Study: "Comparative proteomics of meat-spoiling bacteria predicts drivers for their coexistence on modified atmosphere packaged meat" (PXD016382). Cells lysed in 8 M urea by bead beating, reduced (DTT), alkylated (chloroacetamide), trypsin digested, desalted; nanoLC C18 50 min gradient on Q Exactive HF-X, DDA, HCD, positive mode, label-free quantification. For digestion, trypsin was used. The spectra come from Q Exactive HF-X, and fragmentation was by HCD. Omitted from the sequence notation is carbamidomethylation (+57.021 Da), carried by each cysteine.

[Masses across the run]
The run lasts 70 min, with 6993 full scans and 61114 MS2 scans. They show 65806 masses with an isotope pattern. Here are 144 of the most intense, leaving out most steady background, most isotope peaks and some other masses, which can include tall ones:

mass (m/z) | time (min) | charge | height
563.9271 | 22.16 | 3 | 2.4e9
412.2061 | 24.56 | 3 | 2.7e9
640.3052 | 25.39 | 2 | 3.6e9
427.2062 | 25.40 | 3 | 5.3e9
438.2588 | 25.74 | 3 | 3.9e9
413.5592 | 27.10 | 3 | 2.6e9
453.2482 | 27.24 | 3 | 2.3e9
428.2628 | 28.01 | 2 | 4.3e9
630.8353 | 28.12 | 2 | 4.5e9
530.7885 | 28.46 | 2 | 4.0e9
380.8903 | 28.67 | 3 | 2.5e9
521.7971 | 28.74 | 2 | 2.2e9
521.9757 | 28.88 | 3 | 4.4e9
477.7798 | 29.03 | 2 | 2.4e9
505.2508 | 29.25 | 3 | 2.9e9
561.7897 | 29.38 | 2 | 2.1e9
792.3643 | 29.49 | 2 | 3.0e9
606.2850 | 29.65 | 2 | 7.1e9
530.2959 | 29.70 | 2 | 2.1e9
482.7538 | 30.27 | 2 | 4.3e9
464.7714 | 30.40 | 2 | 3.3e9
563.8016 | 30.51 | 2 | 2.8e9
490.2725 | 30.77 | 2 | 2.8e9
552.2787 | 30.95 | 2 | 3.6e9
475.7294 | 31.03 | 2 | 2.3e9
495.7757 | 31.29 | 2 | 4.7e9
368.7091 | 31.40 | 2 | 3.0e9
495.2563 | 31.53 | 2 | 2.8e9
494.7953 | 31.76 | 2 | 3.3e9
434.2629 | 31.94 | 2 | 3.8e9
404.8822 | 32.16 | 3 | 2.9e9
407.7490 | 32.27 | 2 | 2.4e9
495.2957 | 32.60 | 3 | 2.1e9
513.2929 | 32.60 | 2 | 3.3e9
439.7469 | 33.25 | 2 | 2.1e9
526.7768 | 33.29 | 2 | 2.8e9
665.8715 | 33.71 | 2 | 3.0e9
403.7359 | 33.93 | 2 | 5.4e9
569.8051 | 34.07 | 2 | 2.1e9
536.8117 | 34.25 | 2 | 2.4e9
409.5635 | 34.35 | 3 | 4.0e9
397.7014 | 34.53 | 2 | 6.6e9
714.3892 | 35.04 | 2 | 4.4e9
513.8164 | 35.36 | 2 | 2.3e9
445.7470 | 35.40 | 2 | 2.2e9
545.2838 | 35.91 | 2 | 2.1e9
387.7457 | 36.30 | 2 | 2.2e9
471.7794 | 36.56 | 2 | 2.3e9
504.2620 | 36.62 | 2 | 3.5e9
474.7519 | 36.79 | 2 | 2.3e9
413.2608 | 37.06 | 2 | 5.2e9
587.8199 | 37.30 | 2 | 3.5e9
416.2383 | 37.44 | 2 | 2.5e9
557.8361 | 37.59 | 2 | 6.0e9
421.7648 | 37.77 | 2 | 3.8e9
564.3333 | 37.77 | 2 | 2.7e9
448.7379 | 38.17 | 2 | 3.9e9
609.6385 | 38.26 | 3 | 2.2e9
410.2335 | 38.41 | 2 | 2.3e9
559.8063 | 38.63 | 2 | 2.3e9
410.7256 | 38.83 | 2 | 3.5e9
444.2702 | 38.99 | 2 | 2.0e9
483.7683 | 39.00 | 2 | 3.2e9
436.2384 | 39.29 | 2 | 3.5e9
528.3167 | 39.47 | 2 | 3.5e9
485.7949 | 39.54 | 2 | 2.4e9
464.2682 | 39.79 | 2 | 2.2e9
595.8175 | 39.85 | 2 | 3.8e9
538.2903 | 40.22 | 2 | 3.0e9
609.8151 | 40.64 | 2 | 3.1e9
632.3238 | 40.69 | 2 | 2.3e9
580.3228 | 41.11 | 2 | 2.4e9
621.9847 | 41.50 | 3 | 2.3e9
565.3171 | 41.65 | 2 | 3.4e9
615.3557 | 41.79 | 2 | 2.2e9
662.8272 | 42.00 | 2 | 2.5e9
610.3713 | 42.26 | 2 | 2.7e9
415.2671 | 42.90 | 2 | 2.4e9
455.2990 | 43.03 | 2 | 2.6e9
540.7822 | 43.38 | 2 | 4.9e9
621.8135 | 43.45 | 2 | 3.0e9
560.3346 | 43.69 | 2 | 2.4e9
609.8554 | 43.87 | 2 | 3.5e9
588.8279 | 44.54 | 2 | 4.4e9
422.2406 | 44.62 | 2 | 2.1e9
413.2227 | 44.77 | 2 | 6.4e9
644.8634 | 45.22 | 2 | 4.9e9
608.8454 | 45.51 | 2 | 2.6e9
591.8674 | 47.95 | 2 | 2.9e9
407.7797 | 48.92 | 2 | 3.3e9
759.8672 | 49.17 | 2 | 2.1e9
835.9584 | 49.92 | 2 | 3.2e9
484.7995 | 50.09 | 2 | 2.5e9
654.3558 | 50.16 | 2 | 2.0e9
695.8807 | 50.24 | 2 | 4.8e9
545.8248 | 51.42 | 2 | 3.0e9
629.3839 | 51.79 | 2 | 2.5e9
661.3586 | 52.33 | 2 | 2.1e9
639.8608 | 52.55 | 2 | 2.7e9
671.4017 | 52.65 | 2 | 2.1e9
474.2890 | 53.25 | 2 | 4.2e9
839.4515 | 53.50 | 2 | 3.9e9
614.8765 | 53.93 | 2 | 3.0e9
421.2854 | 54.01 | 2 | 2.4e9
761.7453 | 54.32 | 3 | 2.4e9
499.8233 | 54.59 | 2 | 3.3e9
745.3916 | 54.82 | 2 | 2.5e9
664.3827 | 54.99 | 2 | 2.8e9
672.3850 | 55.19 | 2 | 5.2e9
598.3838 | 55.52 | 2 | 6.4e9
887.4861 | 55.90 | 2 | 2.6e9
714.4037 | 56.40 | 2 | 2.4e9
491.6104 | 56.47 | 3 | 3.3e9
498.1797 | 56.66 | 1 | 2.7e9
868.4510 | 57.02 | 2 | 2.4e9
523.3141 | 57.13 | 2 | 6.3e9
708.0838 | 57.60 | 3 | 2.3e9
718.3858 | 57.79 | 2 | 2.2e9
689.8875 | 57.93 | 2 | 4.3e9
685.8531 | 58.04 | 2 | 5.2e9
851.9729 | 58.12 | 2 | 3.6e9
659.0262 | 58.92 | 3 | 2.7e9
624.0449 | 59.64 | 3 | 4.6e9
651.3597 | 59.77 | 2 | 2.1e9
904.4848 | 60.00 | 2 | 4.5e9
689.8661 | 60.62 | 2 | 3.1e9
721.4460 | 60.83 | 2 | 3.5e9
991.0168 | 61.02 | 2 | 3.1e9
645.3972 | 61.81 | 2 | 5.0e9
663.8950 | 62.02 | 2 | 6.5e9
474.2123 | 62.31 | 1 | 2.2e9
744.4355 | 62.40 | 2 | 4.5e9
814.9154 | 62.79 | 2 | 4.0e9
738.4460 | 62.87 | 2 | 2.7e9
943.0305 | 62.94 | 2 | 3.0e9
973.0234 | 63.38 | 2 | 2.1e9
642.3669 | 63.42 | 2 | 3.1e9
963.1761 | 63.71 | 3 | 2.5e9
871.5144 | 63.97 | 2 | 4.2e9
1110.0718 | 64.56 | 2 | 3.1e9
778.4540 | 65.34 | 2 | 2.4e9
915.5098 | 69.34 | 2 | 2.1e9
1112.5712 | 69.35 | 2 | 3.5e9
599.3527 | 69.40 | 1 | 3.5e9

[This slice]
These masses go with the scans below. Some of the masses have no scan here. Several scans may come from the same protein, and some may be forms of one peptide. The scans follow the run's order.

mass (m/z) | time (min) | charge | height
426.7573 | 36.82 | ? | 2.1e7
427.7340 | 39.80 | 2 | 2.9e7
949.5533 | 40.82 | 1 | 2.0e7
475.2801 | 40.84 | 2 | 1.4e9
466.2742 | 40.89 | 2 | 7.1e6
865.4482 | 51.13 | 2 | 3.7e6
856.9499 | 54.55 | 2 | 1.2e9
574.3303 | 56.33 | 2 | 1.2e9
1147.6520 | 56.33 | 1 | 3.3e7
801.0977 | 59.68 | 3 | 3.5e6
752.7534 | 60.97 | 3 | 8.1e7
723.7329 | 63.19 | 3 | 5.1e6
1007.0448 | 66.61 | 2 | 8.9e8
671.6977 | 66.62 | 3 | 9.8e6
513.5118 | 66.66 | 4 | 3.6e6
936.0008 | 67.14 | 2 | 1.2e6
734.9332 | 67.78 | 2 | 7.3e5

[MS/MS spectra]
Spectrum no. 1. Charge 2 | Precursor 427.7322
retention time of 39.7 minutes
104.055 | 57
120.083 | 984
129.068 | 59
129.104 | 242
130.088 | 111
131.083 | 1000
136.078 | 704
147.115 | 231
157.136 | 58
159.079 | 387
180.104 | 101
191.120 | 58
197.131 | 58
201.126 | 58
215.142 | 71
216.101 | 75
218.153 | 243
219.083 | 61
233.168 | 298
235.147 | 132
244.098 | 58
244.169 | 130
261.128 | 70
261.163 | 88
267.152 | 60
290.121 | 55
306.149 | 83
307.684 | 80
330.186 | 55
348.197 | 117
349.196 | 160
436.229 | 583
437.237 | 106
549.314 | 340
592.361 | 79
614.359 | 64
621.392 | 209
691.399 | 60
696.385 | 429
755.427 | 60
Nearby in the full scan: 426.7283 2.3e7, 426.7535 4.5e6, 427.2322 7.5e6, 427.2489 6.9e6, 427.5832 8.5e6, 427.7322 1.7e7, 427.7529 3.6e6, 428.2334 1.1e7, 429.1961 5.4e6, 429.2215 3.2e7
Candidates:
1) SAFISMAK: very high
Protein: phosphoenolpyruvate--glycerone phosphotransferase (dhaL, A0A2R8A430)
Peak assignments:
- y1+, 147.115
- y2+, 218.153
- y3+, 349.196
- y4+, 436.229
- y5+, 549.314
- y6+, 696.385
- b2+, 159.079
- b3+, 306.149
- y1-H2O+, 129.104
- y1-NH3+, 130.088
- y2-NH3+, 201.126
- a2+, 131.083
- int. SM, 219.083
- int. FI-CO, 233.168
- int. FI, 261.163
- int. SMA, 290.121
- int. FIS-H2O, 330.186
- int. FIS, 348.197
- immonium M, 104.055
- immonium F, 120.083

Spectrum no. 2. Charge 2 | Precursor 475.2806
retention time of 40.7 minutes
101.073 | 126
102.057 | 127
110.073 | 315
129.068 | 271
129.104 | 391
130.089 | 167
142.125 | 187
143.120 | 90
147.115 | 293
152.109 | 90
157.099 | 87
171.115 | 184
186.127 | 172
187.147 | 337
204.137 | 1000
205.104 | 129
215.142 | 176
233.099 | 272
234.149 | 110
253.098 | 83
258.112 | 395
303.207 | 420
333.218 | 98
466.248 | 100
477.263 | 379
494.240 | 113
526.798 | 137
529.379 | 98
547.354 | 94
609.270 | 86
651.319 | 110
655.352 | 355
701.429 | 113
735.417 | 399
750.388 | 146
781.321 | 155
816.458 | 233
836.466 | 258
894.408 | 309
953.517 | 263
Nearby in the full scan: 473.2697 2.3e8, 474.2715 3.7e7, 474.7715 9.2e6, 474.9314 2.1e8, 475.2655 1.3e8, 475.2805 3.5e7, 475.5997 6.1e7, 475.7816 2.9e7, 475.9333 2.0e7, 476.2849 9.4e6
Candidates:
1) LTGMTLVSK: very high
Protein: phosphoenolpyruvate--glycerone phosphotransferase (dhaL, A0A2R8A430)
Peak assignments:
- y1+, 147.115
- y2+, 234.149
- y3+, 333.218
- y5+, 547.354
- y7+, 735.417
- y8+, 836.466
- b2+, 215.142
- y1-H2O+, 129.104
- y1-NH3+, 130.089
- a2+, 187.147
Probably mixed in: IGAEVHDGDLLVGK (3+), giving b2+ 171.115, y2+ 204.137, y3+ 303.207, y5+ 529.379, y7+ 701.429, y8+ 816.458, b9+ 894.408, y9+ 953.517

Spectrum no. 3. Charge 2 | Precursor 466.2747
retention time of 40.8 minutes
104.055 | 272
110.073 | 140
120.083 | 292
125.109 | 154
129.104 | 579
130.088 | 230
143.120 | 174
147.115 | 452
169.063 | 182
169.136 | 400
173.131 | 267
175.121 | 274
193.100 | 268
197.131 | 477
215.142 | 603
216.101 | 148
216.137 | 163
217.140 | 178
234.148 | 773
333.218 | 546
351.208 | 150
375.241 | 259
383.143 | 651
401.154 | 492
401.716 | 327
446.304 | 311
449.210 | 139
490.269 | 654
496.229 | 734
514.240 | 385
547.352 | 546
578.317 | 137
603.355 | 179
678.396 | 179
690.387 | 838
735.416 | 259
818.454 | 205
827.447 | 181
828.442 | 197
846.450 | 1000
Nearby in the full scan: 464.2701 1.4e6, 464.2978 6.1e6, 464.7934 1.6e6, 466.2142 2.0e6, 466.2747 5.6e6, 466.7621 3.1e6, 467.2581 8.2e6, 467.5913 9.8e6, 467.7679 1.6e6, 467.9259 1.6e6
Against scan 2, this peptide measures about 18.01 Da lighter. Recurring here: scan 2's y1+, y2+, y3+, y5+ and y7+. Moved by the same mass: scan 2's b2+ to 197.131, y8+ to 818.454.
Candidates:
1) LT(-h2o)GMTLVSK: high
Protein: phosphoenolpyruvate--glycerone phosphotransferase (dhaL, A0A2R8A430)
Peak assignments:
- y1+, 147.115
- y2+, 234.148
- y3+, 333.218
- y4+, 446.304
- y5+, 547.352
- y6+, 678.396
- y7+, 735.416
- y8+, 818.454
- b2+, 197.131
- y1-H2O+, 129.104
- y1-NH3+, 130.088
- y2-H2O+, 216.137
- y4-NH3++, 215.142
- a2+, 169.136
- immonium M, 104.055

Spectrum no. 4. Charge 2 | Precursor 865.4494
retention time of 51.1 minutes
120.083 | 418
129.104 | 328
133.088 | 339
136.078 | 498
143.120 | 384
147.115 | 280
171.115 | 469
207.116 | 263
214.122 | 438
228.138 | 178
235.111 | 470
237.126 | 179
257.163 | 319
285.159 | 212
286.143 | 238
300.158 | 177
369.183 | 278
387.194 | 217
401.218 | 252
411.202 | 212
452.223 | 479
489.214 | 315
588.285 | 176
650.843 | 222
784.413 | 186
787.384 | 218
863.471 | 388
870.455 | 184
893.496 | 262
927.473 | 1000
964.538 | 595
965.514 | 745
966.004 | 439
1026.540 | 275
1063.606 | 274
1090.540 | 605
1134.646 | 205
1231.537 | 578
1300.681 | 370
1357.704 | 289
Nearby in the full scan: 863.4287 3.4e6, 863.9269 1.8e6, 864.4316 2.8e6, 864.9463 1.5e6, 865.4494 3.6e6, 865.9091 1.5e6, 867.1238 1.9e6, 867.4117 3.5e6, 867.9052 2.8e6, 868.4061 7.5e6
Candidates:
1) VGGASGPLYGSAFISM(ox)AK via the M+1 peak: very high
Protein: phosphoenolpyruvate--glycerone phosphotransferase (dhaL, A0A2R8A430)
Peak assignments:
- y1+, 147.115
- y4+, 452.223
- y8+, 870.455
- y9+, 927.473
- y10+, 1090.540
- y12+, 1300.681
- y12++, 650.843
- y13+, 1357.704
- b3+, 214.122
- b4+, 285.159
- y9-CH4SO+, 863.471
- y10-CH4SO+, 1026.540
- b6-H2O+, 411.202
- b9-H2O+, 784.413
- a2+, 129.104
- a4+, 257.163
- immonium F, 120.083
- immonium Y, 136.078

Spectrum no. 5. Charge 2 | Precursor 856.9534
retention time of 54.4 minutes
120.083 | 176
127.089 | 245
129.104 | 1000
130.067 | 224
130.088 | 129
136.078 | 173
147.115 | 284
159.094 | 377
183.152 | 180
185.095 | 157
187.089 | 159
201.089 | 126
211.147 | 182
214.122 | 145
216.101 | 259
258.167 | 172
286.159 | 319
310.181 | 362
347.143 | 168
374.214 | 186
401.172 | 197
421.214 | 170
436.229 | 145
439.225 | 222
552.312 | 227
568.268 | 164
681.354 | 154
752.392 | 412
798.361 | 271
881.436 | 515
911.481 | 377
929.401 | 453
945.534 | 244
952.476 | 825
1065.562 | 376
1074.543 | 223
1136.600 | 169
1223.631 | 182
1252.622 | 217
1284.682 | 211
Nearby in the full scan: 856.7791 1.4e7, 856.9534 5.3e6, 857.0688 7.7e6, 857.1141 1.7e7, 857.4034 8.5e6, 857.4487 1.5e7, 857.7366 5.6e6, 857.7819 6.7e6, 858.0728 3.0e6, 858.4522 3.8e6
Candidates:
1) VGGASGPLYGSAFISMAK: high
Protein: phosphoenolpyruvate--glycerone phosphotransferase (dhaL, A0A2R8A430)
Peak assignments:
- y1+, 147.115
- y4+, 436.229
- y9+, 911.481
- y10+, 1074.543
- y12+, 1284.682
- b3+, 214.122
- y1-NH3+, 130.088
- a2+, 129.104
- int. GAS, 216.101
- int. PLY, 374.214
- int. LYGS, 421.214
- immonium F, 120.083
- immonium Y, 136.078

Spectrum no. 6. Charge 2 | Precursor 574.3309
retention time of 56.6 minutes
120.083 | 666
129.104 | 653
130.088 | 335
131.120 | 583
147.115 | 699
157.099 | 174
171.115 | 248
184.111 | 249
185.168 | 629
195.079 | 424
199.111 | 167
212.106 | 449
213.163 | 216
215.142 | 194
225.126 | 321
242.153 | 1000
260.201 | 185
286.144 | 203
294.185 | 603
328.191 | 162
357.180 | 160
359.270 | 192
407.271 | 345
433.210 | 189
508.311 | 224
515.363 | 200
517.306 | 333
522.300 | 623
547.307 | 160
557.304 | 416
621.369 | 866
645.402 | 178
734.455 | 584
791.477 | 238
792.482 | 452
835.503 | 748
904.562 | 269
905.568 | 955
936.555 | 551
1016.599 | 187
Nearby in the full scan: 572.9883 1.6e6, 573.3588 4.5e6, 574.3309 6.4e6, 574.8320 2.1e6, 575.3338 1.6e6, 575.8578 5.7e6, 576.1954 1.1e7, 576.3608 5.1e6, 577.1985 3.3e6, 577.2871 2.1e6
Candidates:
1) NPTTLVDIFK: very high
Protein: phosphoenolpyruvate--glycerone phosphotransferase (dhaL, A0A2R8A430)
Peak assignments:
- y1+, 147.115
- y2+, 294.185
- y3+, 407.271
- y4+, 522.300
- y5+, 621.369
- y6+, 734.455
- y7+, 835.503
- y8+, 936.555
- y9++, 517.306
- b2+, 212.106
- y1-H2O+, 129.104
- y1-NH3+, 130.088
- b2-NH3+, 195.079
- a2+, 184.111
- int. PT-CO, 171.115
- int. LV-CO, 185.168
- int. PT, 199.111
- int. LV, 213.163
- int. TL, 215.142
- int. LVD, 328.191
- immonium F, 120.083

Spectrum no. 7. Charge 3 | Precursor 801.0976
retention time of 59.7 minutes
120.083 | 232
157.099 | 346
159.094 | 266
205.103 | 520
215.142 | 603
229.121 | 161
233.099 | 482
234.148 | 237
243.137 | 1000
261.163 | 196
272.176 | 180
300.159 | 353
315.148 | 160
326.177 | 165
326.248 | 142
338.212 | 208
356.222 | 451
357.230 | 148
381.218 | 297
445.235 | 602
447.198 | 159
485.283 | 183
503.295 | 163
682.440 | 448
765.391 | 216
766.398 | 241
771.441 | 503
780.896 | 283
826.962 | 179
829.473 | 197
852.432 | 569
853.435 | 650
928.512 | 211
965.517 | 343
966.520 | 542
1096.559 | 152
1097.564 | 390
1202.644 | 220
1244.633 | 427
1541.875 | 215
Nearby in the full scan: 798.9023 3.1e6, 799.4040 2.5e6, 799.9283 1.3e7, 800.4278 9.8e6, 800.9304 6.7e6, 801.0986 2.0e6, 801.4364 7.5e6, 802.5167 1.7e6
Candidates:
1) TMVDVWQPVVEAVQKNELTSK: high
Protein: phosphoenolpyruvate--glycerone phosphotransferase (dhaL, A0A2R8A430)
Peak assignments:
- y2+, 234.148
- y14+, 1541.875
- y14++, 771.441
- y16++, 928.512
- b2+, 233.099
- b4+, 447.198
- y15-NH3++, 826.962
- a2+, 205.103
- int. VEA, 300.159

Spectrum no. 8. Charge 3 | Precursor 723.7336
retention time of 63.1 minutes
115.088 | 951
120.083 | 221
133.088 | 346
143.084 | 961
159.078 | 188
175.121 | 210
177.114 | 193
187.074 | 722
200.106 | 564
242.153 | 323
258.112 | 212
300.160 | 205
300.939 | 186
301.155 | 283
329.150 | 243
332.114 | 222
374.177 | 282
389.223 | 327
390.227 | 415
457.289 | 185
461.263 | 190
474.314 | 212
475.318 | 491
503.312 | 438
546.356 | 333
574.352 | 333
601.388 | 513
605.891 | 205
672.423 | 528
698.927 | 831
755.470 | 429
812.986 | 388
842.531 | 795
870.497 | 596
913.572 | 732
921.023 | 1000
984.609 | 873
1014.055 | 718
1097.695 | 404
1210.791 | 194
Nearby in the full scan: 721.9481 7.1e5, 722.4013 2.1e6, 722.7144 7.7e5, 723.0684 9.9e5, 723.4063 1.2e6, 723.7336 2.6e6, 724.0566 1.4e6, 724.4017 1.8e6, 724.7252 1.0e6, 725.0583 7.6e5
Candidates:
1) AAGETDDLGELLAAGLAGIQKR: very high
Protein: phosphoenolpyruvate--glycerone phosphotransferase (dhaL, A0A2R8A430)
Peak assignments:
- y1+, 175.121
- y5+, 601.388
- y6+, 672.423
- y8+, 842.531
- y9+, 913.572
- y9++, 457.289
- y10+, 984.609
- y11+, 1097.695
- y12+, 1210.791
- y12++, 605.891
- y14++, 698.927
- y15++, 755.470
- y16++, 812.986
- y17++, 870.497
- y18++, 921.023
- y20++, 1014.055
- b2+, 143.084
- b3+, 200.106
- b4+, 329.150
- a2+, 115.088
- a4+, 301.155
- int. GE-CO, 159.078
- int. GE, 187.074
- int. IQ, 242.153
- int. AGE, 258.112
- int. LGE, 300.160
- int. TDD, 332.114

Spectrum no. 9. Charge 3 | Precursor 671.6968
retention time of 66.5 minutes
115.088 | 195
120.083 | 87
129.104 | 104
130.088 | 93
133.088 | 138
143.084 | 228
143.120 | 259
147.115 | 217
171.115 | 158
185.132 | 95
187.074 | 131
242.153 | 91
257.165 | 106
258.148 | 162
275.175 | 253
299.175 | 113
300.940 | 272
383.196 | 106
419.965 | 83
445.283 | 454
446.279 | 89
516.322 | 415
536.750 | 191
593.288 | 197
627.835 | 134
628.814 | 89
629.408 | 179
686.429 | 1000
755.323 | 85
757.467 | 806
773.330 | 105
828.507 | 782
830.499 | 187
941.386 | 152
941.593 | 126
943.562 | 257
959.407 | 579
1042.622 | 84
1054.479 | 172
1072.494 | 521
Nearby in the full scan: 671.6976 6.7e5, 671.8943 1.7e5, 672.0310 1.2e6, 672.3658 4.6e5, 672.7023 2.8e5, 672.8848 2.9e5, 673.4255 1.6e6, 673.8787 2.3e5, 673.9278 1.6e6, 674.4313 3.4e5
Against scan 8, the neutral mass is about 156.11 Da lighter. Recurring here: that scan's b2+. Shifted by that mass: that scan's y5+ to 445.283 (y4+ here), y6+ to 516.322 (y5+ here), y8+ to 686.429 (y7+ here), y9+ to 757.467 (y8+ here), y10+ to 828.507 (y9+ here).
Candidates:
1) AAGETDDLGELLAAGLAGIQK: very high
Protein: phosphoenolpyruvate--glycerone phosphotransferase (dhaL, A0A2R8A430)
Peak assignments:
- y1+, 147.115
- y2+, 275.175
- y4+, 445.283
- y5+, 516.322
- y6+, 629.408
- y7+, 686.429
- y8+, 757.467
- y9+, 828.507
- y10+, 941.593
- b2+, 143.084
- b10+, 959.407
- b11+, 1072.494
- y1-H2O+, 129.104
- y1-NH3+, 130.088
- y2-H2O+, 257.165
- y2-NH3+, 258.148
- b11-H2O+, 1054.479
- a2+, 115.088
- int. LG-CO, 143.120
- int. LG, 171.115
- int. LA, 185.132
- int. GE, 187.074
- int. IQ, 242.153
- int. GIQ, 299.175

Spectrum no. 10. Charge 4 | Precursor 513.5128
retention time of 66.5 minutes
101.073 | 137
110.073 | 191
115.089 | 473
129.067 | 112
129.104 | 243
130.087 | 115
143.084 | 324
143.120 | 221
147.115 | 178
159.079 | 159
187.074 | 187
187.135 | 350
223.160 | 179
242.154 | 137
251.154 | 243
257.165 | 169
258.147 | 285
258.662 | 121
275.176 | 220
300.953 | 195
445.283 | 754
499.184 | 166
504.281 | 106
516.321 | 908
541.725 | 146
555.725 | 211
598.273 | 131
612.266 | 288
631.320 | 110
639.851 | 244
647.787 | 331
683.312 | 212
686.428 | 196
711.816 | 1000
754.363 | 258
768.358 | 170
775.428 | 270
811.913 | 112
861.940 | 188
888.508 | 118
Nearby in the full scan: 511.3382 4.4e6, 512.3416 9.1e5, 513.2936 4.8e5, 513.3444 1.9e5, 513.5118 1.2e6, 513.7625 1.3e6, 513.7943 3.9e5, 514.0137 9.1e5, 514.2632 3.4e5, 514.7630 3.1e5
Candidates:
1) AAGETDDLGELLAAGLAGIQK and a calcium ion in place of two protons (+37.947 Da), position not fixed by the fragments: low
Protein: phosphoenolpyruvate--glycerone phosphotransferase (dhaL, A0A2R8A430), if the peptide is right
Peak assignments:
- y1+, 147.115
- y2+, 275.176
- y4+, 445.283
- y5+, 516.321
- y5++, 258.662
- y7+, 686.428
- y13++, 639.851
- y17++, 861.940
- b2+, 143.084
- y1-H2O+, 129.104
- y1-NH3+, 130.087
- y2-H2O+, 257.165
- y2-NH3+, 258.147
- a2+, 115.089
- int. AG, 129.067
- int. GE-CO, 159.079
- int. GE, 187.074
- int. IQ, 242.154
- immonium Q, 101.073

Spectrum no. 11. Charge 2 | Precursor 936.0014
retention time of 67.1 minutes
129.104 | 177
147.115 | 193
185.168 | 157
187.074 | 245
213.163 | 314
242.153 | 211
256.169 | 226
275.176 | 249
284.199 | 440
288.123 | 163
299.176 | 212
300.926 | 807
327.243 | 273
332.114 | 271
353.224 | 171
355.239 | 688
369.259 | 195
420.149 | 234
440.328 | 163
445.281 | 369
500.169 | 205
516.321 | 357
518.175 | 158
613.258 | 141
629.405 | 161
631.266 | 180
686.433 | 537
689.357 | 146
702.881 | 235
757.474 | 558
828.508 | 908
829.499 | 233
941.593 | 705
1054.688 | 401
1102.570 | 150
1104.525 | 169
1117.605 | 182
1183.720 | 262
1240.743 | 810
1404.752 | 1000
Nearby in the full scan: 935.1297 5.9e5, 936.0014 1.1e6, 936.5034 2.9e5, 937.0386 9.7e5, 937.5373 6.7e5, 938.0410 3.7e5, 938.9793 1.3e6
Against scan 9, this peptide measures about 142.08 Da lighter. The peaks in common include that scan's y2+, y4+, y5+, y6+, y7+, y8+, y9+ and y10+.
Candidates:
1) GETDDLGELLAAGLAGIQK: very high
Protein: phosphoenolpyruvate--glycerone phosphotransferase (dhaL, A0A2R8A430)
Peak assignments:
- y1+, 147.115
- y2+, 275.176
- y4+, 445.281
- y5+, 516.321
- y6+, 629.405
- y7+, 686.433
- y8+, 757.474
- y9+, 828.508
- y10+, 941.593
- y11+, 1054.688
- y12+, 1183.720
- y13+, 1240.743
- b2+, 187.074
- b3+, 288.123
- b5+, 518.175
- b6+, 631.266
- y1-H2O+, 129.104
- b5-H2O+, 500.169
- b6-H2O+, 613.258
- int. IQ, 242.153
- int. LAA, 256.169
- int. GIQ, 299.176
- int. TDD, 332.114
- int. LAGI, 355.239

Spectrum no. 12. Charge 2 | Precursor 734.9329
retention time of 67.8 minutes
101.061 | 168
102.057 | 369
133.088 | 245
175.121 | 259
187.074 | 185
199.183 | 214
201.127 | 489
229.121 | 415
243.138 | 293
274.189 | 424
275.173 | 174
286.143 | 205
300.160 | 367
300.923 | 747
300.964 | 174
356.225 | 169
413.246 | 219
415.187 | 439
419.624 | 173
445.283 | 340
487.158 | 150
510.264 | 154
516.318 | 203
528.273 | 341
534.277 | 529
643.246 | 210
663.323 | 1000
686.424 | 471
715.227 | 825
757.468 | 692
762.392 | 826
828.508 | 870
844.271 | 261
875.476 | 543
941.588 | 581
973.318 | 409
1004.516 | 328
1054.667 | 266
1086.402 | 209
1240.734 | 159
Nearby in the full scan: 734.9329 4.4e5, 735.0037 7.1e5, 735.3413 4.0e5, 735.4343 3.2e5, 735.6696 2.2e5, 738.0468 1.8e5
Relative to scan 11, the neutral mass is about 402.14 Da lighter. Recurring here: that scan's y4+, y5+, y7+, y8+, y9+, y10+, y11+ and y13+. Moved by the same mass: scan 11's b6+ to 229.121 (b2+ here).
Candidates:
1) DLGELLAAGLAGIQK: very high
Protein: phosphoenolpyruvate--glycerone phosphotransferase (dhaL, A0A2R8A430)
Peak assignments:
- y2+, 275.173
- y4+, 445.283
- y5+, 516.318
- y7+, 686.424
- y8+, 757.468
- y9+, 828.508
- y10+, 941.588
- y11+, 1054.667
- y13+, 1240.734
- b2+, 229.121
- b3+, 286.143
- b4+, 415.187
- b5+, 528.273
- b5-H2O+, 510.264
- a2+, 201.127
- int. LGE, 300.160
- int. ELL, 356.225
- int. LGEL, 413.246
- immonium E, 102.057

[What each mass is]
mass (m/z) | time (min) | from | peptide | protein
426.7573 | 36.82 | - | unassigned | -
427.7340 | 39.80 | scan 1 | SAFISMAK | dhaL
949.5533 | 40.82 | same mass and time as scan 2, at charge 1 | LTGMTLVSK | dhaL
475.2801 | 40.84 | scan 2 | LTGMTLVSK | dhaL
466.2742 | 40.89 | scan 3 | LT(-h2o)GMTLVSK | dhaL
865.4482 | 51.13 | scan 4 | VGGASGPLYGSAFISM(ox)AK via the M+1 peak | dhaL
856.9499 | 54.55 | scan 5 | VGGASGPLYGSAFISMAK | dhaL
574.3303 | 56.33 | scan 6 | NPTTLVDIFK | dhaL
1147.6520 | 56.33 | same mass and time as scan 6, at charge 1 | NPTTLVDIFK | dhaL
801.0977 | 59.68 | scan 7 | TMVDVWQPVVEAVQKNELTSK | dhaL
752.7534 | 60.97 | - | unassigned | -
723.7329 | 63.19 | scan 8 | AAGETDDLGELLAAGLAGIQKR | dhaL
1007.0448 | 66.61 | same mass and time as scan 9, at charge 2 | AAGETDDLGELLAAGLAGIQK | dhaL
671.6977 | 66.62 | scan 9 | AAGETDDLGELLAAGLAGIQK | dhaL
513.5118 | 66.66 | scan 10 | AAGETDDLGELLAAGLAGIQK plus a calcium ion in place of two protons (+37.947 Da), site not determined (only a guess) | dhaL, if the peptide is right
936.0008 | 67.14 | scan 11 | GETDDLGELLAAGLAGIQK | dhaL
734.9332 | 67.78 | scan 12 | DLGELLAAGLAGIQK | dhaL

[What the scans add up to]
- Scans 1, 2, 3, 4, 5, 6, 7, 8, 9, 11 and 12: 9 peptides of phosphoenolpyruvate--glycerone phosphotransferase (dhaL, A0A2R8A430). These scans cover residues 55-113 and 122-142 of its 193 residues. Scan 10 may belong here too.